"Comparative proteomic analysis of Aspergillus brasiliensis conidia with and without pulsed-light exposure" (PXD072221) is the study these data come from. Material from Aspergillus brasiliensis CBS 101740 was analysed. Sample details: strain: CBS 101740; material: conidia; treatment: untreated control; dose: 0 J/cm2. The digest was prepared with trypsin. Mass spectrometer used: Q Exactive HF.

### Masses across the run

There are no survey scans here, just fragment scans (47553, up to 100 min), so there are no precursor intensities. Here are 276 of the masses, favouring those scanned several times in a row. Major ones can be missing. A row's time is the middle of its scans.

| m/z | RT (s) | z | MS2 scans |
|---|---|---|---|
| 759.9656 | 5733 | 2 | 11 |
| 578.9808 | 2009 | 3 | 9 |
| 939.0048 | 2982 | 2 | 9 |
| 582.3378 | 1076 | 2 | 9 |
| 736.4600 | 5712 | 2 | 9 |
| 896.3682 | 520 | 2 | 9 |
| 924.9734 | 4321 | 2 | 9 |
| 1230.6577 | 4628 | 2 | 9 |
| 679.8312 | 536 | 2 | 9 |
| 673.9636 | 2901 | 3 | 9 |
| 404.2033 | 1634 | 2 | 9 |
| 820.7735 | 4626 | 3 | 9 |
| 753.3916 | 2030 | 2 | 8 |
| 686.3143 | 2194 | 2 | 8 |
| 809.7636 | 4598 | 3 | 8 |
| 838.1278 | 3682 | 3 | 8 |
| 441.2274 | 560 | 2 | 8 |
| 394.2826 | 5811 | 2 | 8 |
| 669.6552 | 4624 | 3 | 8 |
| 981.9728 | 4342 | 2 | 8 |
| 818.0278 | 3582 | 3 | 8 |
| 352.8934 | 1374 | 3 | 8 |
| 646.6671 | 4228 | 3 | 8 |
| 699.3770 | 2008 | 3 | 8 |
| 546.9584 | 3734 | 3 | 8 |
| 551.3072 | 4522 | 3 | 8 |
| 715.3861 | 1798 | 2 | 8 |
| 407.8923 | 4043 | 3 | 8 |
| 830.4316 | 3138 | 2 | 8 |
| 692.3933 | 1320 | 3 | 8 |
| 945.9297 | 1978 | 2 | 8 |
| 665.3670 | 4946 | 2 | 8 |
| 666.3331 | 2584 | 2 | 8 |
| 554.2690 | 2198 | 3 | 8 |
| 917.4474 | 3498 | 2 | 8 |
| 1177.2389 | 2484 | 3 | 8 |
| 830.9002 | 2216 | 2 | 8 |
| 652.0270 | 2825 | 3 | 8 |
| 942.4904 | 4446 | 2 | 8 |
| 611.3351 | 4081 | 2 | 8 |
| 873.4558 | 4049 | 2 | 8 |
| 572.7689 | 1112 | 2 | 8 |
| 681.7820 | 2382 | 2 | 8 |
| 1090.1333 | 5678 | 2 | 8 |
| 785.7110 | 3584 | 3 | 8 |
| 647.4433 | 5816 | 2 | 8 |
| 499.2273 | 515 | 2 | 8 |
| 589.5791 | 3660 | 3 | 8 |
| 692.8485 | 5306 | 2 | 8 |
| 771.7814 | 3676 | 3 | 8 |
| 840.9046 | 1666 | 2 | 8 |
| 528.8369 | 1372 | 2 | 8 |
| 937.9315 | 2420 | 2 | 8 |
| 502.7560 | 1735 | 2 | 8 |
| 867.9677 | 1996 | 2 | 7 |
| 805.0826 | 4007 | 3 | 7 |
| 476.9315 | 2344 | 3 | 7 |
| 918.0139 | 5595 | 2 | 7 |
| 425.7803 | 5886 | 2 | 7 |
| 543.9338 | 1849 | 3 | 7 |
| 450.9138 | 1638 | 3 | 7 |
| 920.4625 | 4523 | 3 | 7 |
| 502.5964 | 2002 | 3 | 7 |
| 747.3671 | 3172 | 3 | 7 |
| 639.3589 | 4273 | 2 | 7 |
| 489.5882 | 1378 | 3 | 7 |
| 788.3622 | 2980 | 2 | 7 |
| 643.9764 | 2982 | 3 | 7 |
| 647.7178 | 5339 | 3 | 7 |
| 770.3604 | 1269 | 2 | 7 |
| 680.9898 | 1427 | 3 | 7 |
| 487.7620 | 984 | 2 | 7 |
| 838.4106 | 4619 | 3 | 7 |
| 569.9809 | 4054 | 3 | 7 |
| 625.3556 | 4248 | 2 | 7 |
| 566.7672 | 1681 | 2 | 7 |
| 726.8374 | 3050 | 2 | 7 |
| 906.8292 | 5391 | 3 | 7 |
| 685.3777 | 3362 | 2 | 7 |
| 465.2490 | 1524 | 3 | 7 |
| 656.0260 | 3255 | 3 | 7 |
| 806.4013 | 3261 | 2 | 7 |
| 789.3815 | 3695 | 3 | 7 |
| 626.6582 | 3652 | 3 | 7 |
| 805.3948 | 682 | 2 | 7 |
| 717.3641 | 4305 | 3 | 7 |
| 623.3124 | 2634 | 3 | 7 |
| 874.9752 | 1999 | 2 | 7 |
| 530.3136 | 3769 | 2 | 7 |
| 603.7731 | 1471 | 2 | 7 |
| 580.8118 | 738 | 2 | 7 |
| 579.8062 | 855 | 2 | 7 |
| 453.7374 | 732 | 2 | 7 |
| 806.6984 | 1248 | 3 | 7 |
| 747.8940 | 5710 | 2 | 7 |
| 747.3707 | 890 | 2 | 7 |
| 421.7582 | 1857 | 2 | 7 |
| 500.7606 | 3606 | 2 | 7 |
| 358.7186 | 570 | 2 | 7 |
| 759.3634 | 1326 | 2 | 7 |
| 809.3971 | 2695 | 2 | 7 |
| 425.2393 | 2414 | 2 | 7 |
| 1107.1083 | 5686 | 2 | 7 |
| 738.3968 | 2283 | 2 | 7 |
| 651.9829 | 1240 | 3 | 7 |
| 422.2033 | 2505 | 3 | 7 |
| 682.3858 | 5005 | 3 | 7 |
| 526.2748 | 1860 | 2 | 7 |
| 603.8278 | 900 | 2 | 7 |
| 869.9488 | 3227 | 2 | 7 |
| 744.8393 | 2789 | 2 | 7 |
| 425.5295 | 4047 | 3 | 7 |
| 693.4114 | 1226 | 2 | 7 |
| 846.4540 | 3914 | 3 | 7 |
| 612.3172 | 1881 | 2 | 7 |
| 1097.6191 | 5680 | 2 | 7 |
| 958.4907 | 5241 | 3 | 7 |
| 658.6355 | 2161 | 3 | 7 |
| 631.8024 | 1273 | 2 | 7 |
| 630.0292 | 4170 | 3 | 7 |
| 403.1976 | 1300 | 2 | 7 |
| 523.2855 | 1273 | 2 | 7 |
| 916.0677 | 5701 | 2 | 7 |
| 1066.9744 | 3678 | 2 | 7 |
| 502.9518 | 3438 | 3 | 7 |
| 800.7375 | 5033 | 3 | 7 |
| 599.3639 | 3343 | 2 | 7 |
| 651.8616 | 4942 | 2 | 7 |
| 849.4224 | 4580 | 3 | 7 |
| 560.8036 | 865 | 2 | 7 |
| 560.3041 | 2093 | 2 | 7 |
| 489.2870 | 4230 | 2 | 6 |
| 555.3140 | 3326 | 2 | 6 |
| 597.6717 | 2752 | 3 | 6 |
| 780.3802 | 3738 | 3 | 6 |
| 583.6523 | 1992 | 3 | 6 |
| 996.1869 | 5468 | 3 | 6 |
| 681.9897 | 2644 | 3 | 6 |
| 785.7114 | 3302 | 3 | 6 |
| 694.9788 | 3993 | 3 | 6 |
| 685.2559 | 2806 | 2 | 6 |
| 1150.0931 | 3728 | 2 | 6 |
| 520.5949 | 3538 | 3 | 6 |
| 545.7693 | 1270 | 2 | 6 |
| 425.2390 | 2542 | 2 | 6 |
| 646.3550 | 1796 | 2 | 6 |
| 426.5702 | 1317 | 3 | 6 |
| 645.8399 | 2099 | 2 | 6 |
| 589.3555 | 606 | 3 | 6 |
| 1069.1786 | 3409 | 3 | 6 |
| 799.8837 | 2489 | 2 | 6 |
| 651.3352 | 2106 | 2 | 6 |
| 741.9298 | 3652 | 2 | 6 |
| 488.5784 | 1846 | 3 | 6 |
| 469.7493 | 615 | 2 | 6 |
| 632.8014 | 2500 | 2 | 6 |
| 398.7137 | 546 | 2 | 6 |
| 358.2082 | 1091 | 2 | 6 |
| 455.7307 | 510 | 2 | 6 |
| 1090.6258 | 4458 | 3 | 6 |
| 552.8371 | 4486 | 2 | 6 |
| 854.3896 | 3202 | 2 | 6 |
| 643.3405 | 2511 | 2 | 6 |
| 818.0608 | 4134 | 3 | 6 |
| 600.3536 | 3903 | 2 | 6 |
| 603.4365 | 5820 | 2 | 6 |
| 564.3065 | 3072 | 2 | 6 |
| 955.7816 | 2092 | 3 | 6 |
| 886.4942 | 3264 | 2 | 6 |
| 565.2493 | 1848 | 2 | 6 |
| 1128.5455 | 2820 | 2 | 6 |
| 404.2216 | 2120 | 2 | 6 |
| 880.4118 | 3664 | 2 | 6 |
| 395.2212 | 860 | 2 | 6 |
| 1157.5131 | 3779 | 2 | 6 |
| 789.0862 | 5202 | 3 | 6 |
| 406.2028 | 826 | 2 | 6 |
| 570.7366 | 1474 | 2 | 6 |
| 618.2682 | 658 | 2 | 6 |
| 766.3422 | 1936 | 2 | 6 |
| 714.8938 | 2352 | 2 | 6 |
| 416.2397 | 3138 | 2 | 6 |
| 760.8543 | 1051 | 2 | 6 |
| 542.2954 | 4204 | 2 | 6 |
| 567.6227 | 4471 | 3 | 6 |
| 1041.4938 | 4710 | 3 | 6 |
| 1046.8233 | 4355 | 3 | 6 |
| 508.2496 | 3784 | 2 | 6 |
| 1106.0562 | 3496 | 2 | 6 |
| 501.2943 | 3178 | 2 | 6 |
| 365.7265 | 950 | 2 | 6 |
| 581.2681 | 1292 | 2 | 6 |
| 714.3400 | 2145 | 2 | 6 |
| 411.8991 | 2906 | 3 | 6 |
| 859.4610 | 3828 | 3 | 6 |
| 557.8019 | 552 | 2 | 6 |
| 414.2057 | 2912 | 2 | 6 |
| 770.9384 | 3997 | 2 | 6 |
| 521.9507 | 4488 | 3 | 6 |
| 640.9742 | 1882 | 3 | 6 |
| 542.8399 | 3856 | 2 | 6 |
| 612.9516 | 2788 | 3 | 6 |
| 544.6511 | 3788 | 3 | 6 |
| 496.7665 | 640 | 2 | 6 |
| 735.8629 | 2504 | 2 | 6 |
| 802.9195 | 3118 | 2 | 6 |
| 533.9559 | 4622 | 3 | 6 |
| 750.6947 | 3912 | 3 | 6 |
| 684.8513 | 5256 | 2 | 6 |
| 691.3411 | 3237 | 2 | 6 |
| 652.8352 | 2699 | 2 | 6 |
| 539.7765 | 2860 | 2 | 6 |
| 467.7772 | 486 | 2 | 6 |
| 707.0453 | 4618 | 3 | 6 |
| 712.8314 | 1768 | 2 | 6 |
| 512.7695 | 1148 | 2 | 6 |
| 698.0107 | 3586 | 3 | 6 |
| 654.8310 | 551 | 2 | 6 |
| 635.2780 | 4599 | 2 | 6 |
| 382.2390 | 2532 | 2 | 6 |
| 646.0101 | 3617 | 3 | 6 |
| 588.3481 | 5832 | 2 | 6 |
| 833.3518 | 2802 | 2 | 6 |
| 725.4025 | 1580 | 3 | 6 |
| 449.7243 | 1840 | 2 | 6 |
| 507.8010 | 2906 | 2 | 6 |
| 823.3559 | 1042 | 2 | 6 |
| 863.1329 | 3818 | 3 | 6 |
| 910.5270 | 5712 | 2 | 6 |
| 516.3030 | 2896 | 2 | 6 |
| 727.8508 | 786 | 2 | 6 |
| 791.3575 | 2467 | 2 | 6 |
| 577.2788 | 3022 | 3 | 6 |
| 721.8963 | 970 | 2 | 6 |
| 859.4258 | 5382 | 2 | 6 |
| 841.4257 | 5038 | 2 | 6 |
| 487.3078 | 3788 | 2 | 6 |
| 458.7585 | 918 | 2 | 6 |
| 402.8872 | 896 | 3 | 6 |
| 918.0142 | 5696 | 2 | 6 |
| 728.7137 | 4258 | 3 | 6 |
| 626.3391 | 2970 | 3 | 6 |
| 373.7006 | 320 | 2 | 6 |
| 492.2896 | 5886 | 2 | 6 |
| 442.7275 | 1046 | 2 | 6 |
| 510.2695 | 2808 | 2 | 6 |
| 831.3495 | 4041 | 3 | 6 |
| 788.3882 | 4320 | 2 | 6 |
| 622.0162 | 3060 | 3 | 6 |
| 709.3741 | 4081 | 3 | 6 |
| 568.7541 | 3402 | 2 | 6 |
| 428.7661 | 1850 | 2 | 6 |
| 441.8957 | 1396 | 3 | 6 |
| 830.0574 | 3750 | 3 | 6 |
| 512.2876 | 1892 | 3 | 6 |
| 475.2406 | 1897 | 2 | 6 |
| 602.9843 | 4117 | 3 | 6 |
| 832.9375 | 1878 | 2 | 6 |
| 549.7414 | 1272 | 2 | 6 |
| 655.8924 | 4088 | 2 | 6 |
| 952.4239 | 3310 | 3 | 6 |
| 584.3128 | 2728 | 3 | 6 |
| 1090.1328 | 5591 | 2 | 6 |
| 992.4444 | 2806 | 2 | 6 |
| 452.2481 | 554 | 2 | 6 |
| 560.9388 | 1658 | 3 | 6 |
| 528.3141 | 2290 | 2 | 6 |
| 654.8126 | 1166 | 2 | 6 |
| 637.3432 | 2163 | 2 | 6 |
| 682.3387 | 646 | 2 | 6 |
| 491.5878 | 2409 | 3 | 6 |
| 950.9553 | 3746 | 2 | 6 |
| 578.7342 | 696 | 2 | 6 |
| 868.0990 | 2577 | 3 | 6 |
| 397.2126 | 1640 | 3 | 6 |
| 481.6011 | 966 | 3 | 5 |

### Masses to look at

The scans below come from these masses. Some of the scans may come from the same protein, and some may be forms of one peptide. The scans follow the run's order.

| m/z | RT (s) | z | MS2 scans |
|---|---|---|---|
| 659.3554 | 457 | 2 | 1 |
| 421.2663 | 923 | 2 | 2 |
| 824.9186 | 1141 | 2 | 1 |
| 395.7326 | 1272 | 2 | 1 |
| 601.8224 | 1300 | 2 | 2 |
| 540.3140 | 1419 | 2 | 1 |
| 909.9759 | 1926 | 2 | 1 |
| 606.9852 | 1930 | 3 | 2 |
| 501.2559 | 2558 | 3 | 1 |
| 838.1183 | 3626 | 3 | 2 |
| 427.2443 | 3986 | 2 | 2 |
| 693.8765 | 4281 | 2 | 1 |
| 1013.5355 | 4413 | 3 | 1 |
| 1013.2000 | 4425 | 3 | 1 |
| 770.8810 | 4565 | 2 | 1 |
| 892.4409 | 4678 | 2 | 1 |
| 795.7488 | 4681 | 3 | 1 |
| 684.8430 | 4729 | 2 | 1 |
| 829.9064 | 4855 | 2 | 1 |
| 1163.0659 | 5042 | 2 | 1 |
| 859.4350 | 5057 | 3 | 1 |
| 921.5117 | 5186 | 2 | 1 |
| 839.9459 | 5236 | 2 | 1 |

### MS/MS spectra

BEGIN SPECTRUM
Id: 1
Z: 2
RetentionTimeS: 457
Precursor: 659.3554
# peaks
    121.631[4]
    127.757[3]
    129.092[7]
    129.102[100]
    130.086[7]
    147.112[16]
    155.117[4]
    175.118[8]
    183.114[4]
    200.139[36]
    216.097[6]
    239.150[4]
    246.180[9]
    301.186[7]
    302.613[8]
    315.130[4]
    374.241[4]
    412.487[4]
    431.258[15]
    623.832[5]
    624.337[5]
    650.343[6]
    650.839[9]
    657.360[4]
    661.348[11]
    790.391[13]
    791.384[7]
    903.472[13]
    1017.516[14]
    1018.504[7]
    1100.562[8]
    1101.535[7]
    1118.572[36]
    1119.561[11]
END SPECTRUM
Match: AKTNLETEGQVK
Confidence in the match: 99%
Peak labels: 147.112 = y1, 246.180 = y2, 374.241 = y3, 431.258 = y4, 661.348 = y6, 790.391 = y7, 903.472 = y8, 1017.516 = y9, 1118.572 = y10, 623.832 = y11^2+, 200.139 = b2, 301.186 = b3, 657.360 = b6, 129.102 = y1-18, 130.086 = y1-17, 1100.562 = y10-18, 1101.535 = y10-17, 183.114 = b2-17, 650.343 = parent-18^2+, 650.839 = parent-17^2+, 216.097 = int(TN), 315.130 = int(EGQ), 624.337 = y11^2+ isotope

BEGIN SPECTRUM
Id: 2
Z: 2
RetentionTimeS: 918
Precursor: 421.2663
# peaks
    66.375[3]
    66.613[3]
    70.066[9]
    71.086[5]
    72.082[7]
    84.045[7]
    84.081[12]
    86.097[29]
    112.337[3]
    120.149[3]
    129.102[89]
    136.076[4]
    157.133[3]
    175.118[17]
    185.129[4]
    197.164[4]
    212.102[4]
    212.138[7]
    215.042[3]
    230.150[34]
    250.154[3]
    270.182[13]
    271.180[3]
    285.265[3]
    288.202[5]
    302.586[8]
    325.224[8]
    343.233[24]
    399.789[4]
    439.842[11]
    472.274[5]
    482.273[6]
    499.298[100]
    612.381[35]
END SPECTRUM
Match: TKIPNIR
Confidence in the match: 95%
Peak labels: 175.118 = y1, 288.202 = y2, 499.298 = y4, 250.154 = y4^2+, 612.381 = y5, 230.150 = b2, 343.233 = b3, 482.273 = y4-17, 212.138 = b2-18, 325.224 = b3-18, 212.102 = int(PN), 70.066 = imm P, 84.081 = imm K-17, 86.097 = imm L/I

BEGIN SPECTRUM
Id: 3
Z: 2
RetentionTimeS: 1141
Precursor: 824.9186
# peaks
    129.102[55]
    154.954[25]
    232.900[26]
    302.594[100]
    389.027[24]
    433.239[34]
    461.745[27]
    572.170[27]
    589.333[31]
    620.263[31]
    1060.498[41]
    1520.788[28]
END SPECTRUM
Match: KLEAFANANQETQGK
Confidence in the match: 60%
Peak labels: 433.239 = y4, 1060.498 = y10, 589.333 = b5, 129.102 = y1-18

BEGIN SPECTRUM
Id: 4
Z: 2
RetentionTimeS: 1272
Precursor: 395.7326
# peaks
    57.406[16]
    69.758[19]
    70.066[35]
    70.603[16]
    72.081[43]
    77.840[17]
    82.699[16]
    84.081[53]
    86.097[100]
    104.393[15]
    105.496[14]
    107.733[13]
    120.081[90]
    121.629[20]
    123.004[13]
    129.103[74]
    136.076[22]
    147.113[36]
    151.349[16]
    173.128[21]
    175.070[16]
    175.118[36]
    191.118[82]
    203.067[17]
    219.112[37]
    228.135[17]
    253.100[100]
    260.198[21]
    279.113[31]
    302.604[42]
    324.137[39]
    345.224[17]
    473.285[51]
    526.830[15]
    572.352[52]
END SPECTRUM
Match: AFVQAVR
Confidence in the match: 75%
Peak labels: 175.118 = y1, 345.224 = y3, 473.285 = y4, 572.352 = y5, 219.112 = b2, 191.118 = a2, 72.081 = imm V, 120.081 = imm F

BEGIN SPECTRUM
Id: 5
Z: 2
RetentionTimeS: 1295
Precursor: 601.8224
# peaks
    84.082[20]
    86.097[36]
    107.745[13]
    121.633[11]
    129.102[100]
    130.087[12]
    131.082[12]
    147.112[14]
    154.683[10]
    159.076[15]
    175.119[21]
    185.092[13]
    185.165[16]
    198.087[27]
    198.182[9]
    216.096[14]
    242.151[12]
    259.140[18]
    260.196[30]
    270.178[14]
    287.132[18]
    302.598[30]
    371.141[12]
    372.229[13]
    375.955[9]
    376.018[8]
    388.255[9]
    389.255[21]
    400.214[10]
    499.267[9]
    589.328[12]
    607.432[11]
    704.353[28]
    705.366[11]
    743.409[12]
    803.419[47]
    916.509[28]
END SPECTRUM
Match: GTGALVDQNTVK
Confidence in the match: 99%
Peak labels: 147.112 = y1, 589.328 = y5, 704.353 = y6, 803.419 = y7, 916.509 = y8, 159.076 = b2, 216.096 = b3, 287.132 = b4, 400.214 = b5, 129.102 = y1-18, 130.087 = y1-17, 198.087 = b3-18, 131.082 = a2, 259.140 = a4, 242.151 = int(GAL), 84.082 = imm K-17, 86.097 = imm L/I

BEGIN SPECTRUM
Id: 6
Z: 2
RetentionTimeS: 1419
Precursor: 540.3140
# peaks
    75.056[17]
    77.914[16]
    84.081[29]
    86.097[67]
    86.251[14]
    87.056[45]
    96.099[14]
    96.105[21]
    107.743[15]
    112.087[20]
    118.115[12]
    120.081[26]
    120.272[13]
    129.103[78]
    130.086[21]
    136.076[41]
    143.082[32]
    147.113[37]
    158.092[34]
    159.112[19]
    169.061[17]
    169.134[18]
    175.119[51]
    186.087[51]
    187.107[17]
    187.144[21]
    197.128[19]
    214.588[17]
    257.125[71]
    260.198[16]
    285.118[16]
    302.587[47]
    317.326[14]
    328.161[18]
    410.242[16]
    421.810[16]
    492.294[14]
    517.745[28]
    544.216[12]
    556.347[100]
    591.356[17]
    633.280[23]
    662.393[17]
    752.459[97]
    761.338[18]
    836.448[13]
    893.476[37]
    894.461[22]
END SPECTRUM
Match: AANAPVPVGGVK
Confidence in the match: 90%
Peak labels: 147.113 = y1, 556.347 = y6, 143.082 = b2, 257.125 = b3, 328.161 = b4, 129.103 = y1-18, 130.086 = y1-17, 410.242 = int(PVGGV), 84.081 = imm K-17, 87.056 = imm N

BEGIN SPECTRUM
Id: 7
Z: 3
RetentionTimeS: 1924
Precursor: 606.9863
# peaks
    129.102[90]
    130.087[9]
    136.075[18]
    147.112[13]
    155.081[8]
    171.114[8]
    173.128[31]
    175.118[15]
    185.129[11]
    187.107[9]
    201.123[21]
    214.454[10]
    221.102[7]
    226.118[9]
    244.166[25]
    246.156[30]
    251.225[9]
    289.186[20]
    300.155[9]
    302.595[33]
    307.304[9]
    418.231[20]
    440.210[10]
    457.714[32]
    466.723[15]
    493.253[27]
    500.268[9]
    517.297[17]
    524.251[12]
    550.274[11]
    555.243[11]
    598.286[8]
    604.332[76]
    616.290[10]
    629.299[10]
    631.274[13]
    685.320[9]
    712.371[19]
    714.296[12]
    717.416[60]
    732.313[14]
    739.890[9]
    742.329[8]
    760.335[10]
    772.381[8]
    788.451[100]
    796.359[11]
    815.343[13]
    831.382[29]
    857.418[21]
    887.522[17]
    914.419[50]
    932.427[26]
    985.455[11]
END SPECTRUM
Match: VTKGDDSGATVALSVEAAK
Confidence in the match: 99%
Peak labels: 147.112 = y1, 289.186 = y3, 418.231 = y4, 517.297 = y5, 604.332 = y6, 717.416 = y7, 788.451 = y8, 887.522 = y9, 201.123 = b2, 616.290 = b6, 760.335 = b8, 831.382 = b9, 932.427 = b10, 466.723 = b10^2+, 129.102 = y1-18, 130.087 = y1-17, 500.268 = y5-17, 598.286 = b6-18, 685.320 = b7-18, 742.329 = b8-18, 914.419 = b10-18, 457.714 = b10-18^2+, 173.128 = a2, 171.114 = int(VA), 185.129 = int(AL), 187.107 = int(SV), 300.155 = int(VEA)

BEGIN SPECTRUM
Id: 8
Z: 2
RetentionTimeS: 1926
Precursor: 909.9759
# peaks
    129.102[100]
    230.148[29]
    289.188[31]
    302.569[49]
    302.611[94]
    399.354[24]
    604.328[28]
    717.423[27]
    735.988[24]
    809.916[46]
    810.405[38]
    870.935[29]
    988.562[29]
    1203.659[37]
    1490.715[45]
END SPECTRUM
The same neutral mass as scan 7, at another charge and at about the same time. The peaks in common include that scan's y3, y6 and y7.
Match: VTKGDDSGATVALSVEAAK
Confidence in the match: 90%
Peak labels: 289.188 = y3, 604.328 = y6, 717.423 = y7, 988.562 = y10, 1203.659 = y13, 1490.715 = y16, 809.916 = y17^2+, 129.102 = y1-18

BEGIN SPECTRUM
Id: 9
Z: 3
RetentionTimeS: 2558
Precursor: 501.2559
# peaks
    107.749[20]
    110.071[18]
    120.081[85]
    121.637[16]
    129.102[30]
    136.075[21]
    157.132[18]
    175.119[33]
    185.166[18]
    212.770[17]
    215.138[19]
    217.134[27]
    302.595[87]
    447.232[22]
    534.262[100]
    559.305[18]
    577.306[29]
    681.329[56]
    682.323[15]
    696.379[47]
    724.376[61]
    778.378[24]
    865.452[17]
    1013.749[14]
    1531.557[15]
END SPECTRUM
Match: YRVGTFPFSANSR
Confidence in the match: 99%
Peak labels: 175.119 = y1, 447.232 = y4, 534.262 = y5, 681.329 = y6, 778.378 = y7, 577.306 = b5, 724.376 = b6, 559.305 = b5-18, 696.379 = a6, 120.081 = imm F, 136.075 = imm Y

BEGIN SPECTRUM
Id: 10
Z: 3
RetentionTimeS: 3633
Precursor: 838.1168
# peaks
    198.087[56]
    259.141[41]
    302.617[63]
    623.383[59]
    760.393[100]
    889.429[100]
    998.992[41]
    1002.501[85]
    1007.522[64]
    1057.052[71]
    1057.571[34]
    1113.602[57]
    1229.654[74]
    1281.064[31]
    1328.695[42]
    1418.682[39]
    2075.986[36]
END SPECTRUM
Match: GTGALVDQNTVKVNLLEGGEQTLR
Confidence in the match: 90%
Peak labels: 760.393 = y7, 889.429 = y8, 1002.501 = y9, 1229.654 = y11, 1328.695 = y12, 1007.522 = y18^2+, 1057.052 = y19^2+, 1113.602 = y20^2+, 998.992 = y18-17^2+, 198.087 = b3-18

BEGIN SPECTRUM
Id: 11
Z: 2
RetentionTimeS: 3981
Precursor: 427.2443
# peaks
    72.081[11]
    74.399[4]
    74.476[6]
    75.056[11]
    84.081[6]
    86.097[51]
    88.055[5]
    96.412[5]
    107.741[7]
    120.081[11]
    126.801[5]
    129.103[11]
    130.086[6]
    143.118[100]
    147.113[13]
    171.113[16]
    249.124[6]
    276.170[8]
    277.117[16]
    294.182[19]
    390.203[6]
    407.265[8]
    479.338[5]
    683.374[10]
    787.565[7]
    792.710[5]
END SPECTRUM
Match: GIEFLFK
Confidence in the match: 98%
Peak labels: 147.113 = y1, 294.182 = y2, 407.265 = y3, 683.374 = y5, 171.113 = b2, 129.103 = y1-18, 130.086 = y1-17, 276.170 = y2-18, 143.118 = a2, 249.124 = int(EF-28), 277.117 = int(EF), 390.203 = int(IEF), 84.081 = imm K-17, 86.097 = imm L/I, 120.081 = imm F

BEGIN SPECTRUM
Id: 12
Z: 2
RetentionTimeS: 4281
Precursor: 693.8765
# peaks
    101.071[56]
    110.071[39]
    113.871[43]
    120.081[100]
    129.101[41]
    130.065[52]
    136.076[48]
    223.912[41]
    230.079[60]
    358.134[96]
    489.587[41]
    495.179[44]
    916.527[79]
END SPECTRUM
Match: NDQITLEELIAK
Confidence in the match: 70%
Peak labels: 916.527 = y8, 230.079 = b2, 358.134 = b3, 129.101 = y1-18, 101.071 = imm Q

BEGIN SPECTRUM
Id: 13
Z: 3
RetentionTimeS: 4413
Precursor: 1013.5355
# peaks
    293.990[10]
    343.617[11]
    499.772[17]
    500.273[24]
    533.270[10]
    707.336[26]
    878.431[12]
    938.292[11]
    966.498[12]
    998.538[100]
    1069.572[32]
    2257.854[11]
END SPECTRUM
Match: TIPSQRPADLQAAYDLNLAPPQVSFPAR at M+2
Confidence in the match: 55%
Peak labels: 998.538 = y9, 499.772 = y9^2+, 1069.572 = y10, 966.498 = b9, 500.273 = y9^2+ isotope

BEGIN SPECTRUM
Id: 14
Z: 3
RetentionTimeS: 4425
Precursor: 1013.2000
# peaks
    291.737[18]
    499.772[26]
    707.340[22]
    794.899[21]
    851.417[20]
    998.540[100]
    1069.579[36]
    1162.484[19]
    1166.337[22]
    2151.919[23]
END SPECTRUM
Match: TIPSQRPADLQAAYDLNLAPPQVSFPAR at M+1
Confidence in the match: 45%
Other candidates: TIPSQRPADLQAAYDLN(+0.98)LAPPQVSFPAR - 5%
The extra dalton could be deamidation or an isotope peak.
Peak labels for the first candidate: 998.540 = y9, 499.772 = y9^2+, 1069.579 = y10

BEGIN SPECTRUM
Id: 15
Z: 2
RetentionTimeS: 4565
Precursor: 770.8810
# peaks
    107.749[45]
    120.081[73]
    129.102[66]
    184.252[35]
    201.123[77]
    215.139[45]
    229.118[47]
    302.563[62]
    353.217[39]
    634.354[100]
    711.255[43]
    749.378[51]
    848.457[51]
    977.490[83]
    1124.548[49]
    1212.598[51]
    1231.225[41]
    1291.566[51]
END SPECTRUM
Match: DLTSFEVDLGTTSR
Confidence in the match: 90%
Peak labels: 634.354 = y6, 749.378 = y7, 848.457 = y8, 977.490 = y9, 1124.548 = y10, 229.118 = b2, 201.123 = a2, 215.139 = int(LT), 120.081 = imm F

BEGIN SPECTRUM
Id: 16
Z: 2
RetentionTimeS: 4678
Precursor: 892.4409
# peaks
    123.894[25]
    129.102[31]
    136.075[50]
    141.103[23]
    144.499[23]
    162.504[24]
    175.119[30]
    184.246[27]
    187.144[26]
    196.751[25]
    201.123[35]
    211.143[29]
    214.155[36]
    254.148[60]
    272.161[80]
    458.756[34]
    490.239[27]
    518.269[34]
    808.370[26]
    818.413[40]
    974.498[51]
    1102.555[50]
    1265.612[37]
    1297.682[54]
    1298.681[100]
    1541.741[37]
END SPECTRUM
Match: QIEFYQGVLNTWER at M+1
Confidence in the match: 98%
Peak labels: 175.119 = y1, 490.239 = y3, 818.413 = y6, 974.498 = y8, 1102.555 = y9, 1265.612 = y10, 1541.741 = y12, 518.269 = b4, 214.155 = a2, 136.075 = imm Y

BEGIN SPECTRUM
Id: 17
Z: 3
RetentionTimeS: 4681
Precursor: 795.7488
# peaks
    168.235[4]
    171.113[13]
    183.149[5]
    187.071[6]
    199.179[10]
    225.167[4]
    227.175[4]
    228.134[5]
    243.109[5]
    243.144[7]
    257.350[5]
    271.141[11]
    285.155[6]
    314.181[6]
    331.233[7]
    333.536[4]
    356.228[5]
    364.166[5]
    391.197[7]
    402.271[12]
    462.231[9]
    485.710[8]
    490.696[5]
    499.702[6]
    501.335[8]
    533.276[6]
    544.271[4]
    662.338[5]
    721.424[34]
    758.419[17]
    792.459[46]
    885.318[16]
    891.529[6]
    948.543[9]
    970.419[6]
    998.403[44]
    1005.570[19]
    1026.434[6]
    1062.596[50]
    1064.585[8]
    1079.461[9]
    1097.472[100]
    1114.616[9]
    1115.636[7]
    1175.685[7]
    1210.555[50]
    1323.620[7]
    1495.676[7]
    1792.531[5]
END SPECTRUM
Match: ASESEEHDLVIIGGGVAGYVAAIK
Confidence in the match: 99%
Peak labels: 331.233 = y3, 402.271 = y4, 501.335 = y5, 721.424 = y7, 792.459 = y8, 891.529 = y9, 948.543 = y10, 1005.570 = y11, 1062.596 = y12, 1175.685 = y13, 885.318 = b8, 998.403 = b9, 499.702 = b9^2+, 1097.472 = b10, 1210.555 = b11, 490.696 = b9-18^2+, 1079.461 = b10-18, 171.113 = int(IG), 199.179 = int(II-28), 227.175 = int(II), 228.134 = int(IGG), 271.141 = int(GGGV), 285.155 = int(IGGG), 391.197 = int(VAGY)

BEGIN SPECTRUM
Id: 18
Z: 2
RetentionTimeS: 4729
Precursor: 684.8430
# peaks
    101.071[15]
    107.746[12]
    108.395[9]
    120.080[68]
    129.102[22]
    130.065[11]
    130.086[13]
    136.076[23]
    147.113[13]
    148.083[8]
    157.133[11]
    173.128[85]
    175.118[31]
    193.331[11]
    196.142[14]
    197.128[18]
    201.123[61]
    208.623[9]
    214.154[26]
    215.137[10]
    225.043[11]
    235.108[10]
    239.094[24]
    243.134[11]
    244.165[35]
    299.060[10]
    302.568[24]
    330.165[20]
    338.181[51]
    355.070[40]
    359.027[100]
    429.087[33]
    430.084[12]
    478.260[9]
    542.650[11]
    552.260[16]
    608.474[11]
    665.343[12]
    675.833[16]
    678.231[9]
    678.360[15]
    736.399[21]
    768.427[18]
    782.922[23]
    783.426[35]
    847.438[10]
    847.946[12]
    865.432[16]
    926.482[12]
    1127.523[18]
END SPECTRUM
Match: QLDFEALVDYR
Confidence in the match: 75%
Peak labels: 175.118 = y1, 338.181 = y2, 736.399 = y6, 865.432 = y7, 1127.523 = y9, 847.438 = y7-18, 101.071 = a1, 214.154 = a2, 675.833 = parent-18^2+, 120.080 = imm F, 136.076 = imm Y

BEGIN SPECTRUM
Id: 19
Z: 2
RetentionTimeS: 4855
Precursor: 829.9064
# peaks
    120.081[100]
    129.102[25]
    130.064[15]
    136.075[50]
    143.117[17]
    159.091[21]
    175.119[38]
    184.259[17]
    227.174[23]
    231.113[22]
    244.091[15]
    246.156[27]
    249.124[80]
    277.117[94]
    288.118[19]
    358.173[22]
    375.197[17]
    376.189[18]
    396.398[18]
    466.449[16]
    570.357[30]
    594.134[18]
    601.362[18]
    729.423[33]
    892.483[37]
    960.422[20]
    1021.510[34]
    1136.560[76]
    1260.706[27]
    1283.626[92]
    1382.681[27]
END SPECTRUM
Match: EFVFDEYQILEAR
Confidence in the match: 99%
Peak labels: 175.119 = y1, 246.156 = y2, 375.197 = y3, 601.362 = y5, 729.423 = y6, 892.483 = y7, 1136.560 = y9, 1283.626 = y10, 1382.681 = y11, 277.117 = b2, 376.189 = b3, 358.173 = b3-18, 249.124 = a2, 227.174 = int(IL), 120.081 = imm F, 136.075 = imm Y

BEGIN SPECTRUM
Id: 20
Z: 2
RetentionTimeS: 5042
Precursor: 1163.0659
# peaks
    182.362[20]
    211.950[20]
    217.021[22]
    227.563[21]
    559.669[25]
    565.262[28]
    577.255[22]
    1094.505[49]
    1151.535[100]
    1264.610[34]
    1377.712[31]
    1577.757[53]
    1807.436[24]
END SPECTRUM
Match: AADTAAFVAELLGGSSQGISSESR at M+1
Confidence in the match: 90%
Peak labels: 565.262 = y5, 1094.505 = y11, 1151.535 = y12, 1264.610 = y13, 1377.712 = y14, 1577.757 = y16

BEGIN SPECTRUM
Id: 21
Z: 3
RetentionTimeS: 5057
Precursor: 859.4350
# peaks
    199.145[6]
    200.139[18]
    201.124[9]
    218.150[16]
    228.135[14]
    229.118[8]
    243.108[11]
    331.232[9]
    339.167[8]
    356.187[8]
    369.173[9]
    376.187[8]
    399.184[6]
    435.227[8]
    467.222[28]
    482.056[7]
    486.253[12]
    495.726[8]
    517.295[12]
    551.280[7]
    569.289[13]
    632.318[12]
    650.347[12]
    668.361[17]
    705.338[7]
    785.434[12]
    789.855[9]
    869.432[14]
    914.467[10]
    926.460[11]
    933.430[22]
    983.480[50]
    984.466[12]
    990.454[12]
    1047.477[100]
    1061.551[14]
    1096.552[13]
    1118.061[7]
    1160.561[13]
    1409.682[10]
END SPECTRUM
Match: LGSEVTVVEFLNQIGGPGM(+15.99)DADIAK
Confidence in the match: 99%
Peak labels: 218.150 = y2, 331.232 = y3, 517.295 = y5, 632.318 = y6, 933.430 = y9, 467.222 = y9^2+, 990.454 = y10, 495.726 = y10^2+, 1047.477 = y11, 1160.561 = y12, 486.253 = b5, 785.434 = b8, 914.467 = b9, 1061.551 = b10, 200.139 = y2-18, 201.124 = y2-17, 869.432 = y9-64, 983.480 = y11-64, 1096.552 = y12-64, 369.173 = b4-18, 569.289 = b6-18, 668.361 = b7-18, 199.145 = int(VV), 228.135 = int(LN), 229.118 = int(EV), 243.108 = int(NQ), 376.187 = int(VEF)

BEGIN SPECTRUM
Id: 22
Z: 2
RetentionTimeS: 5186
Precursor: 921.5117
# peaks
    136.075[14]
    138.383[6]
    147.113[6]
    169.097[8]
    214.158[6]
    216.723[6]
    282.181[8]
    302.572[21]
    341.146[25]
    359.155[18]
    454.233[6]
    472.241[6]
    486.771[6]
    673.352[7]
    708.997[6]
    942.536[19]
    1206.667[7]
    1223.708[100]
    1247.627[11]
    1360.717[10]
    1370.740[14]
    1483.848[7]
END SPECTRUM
Match: ETQLFPIAGLVAAELNR
Confidence in the match: 90%
Peak labels: 673.352 = y6, 942.536 = y9, 1223.708 = y12, 1483.848 = y14, 359.155 = b3, 472.241 = b4, 1206.667 = y12-17, 341.146 = b3-18, 454.233 = b4-18, 282.181 = int(PIA)

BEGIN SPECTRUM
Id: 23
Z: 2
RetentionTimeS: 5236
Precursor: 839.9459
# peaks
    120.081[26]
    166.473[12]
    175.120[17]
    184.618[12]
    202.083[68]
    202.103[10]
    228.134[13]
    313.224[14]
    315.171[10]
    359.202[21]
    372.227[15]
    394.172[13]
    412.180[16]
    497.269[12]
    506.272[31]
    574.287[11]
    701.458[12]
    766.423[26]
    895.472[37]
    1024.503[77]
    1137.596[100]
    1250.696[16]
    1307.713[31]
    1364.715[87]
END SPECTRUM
Match: SNLGGLLEEFIFSPR
Confidence in the match: 99%
Peak labels: 175.120 = y1, 359.202 = y3, 506.272 = y4, 766.423 = y6, 895.472 = y7, 1024.503 = y8, 1137.596 = y9, 1250.696 = y10, 1307.713 = y11, 1364.715 = y12, 202.083 = b2, 315.171 = b3, 412.180 = b5-17, 228.134 = int(NL), 120.081 = imm F

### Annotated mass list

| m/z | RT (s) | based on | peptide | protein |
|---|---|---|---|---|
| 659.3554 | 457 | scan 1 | AKTNLETEGQVK | Dihydrolipoyl dehydrogenase (A0A1L9UMB4) |
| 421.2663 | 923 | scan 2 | TKIPNIR | Dihydrolipoyl dehydrogenase (A0A1L9UMB4) |
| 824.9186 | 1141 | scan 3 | KLEAFANANQETQGK (uncertain) | hydroxyacylglutathione hydrolase (A0A1L9V054), if the peptide is right |
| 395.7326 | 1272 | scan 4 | AFVQAVR (uncertain) | Multifunctional tryptophan biosynthesis protein (A0A1L9UPJ7), if the peptide is right |
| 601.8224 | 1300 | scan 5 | GTGALVDQNTVK | Dihydrolipoyl dehydrogenase (A0A1L9UMB4) |
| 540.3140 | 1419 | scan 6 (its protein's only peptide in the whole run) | AANAPVPVGGVK | RRM domain-containing protein (A0A1L9UZX0) (rests on one peptide) |
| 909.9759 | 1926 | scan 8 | VTKGDDSGATVALSVEAAK | Dihydrolipoyl dehydrogenase (A0A1L9UMB4) |
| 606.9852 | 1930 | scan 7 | VTKGDDSGATVALSVEAAK | Dihydrolipoyl dehydrogenase (A0A1L9UMB4) |
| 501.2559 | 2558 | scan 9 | YRVGTFPFSANSR | Dihydrolipoyl dehydrogenase (A0A1L9UMB4) |
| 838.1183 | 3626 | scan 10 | GTGALVDQNTVKVNLLEGGEQTLR | Dihydrolipoyl dehydrogenase (A0A1L9UMB4) |
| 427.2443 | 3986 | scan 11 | GIEFLFK | Dihydrolipoyl dehydrogenase (A0A1L9UMB4) |
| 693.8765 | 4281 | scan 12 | NDQITLEELIAK (uncertain) | Multifunctional tryptophan biosynthesis protein (A0A1L9UPJ7), if the peptide is right |
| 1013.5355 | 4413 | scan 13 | TIPSQRPADLQAAYDLNLAPPQVSFPAR at M+2 (uncertain) | Multifunctional tryptophan biosynthesis protein (A0A1L9UPJ7), if the peptide is right |
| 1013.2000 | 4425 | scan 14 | TIPSQRPADLQAAYDLNLAPPQVSFPAR at M+1 (only a guess) | Multifunctional tryptophan biosynthesis protein (A0A1L9UPJ7), if the peptide is right |
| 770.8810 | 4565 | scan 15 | DLTSFEVDLGTTSR | Multifunctional tryptophan biosynthesis protein (A0A1L9UPJ7) |
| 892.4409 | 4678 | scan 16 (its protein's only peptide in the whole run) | QIEFYQGVLNTWER at M+1 | Sorting nexin-4 (A0A1L9USI9) (rests on one peptide) |
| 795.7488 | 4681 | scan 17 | ASESEEHDLVIIGGGVAGYVAAIK | Dihydrolipoyl dehydrogenase (A0A1L9UMB4) |
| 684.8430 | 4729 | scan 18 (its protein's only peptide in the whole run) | QLDFEALVDYR (uncertain) | Sorting nexin-4 (A0A1L9USI9), if the peptide is right (rests on one peptide) |
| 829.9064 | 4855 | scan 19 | EFVFDEYQILEAR | Multifunctional tryptophan biosynthesis protein (A0A1L9UPJ7) |
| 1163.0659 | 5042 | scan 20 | AADTAAFVAELLGGSSQGISSESR at M+1 | Multifunctional tryptophan biosynthesis protein (A0A1L9UPJ7) |
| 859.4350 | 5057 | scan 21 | LGSEVTVVEFLNQIGGPGM(+15.99)DADIAK | Dihydrolipoyl dehydrogenase (A0A1L9UMB4) |
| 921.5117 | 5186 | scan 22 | ETQLFPIAGLVAAELNR | aspartyl aminopeptidase (A0A1L9UVG8) |
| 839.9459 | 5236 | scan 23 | SNLGGLLEEFIFSPR | aspartyl aminopeptidase (A0A1L9UVG8) |

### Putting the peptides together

- Scans 1, 2, 5, 7, 8, 9, 10, 11, 17 and 21: 9 peptides of Dihydrolipoyl dehydrogenase (ASPBRDRAFT_195411, A0A1L9UMB4). These scans cover residues 44-67, 144-150, 159-182, 242-266, 285-303, 351-357 and 422-446 of its 514 residues.
- Scans 15, 19 and 20: 3 peptides of Multifunctional tryptophan biosynthesis protein (ASPBRDRAFT_149325, A0A1L9UPJ7). These scans cover residues 380-392, 452-465 and 508-531 of its 770 residues. Scans 4, 12, 13 and 14 may belong here too.
- Scans 22 and 23: 2 peptides of aspartyl aminopeptidase (ASPBRDRAFT_116002, A0A1L9UVG8). These scans cover residues 178-194 and 258-272 of its 498 residues.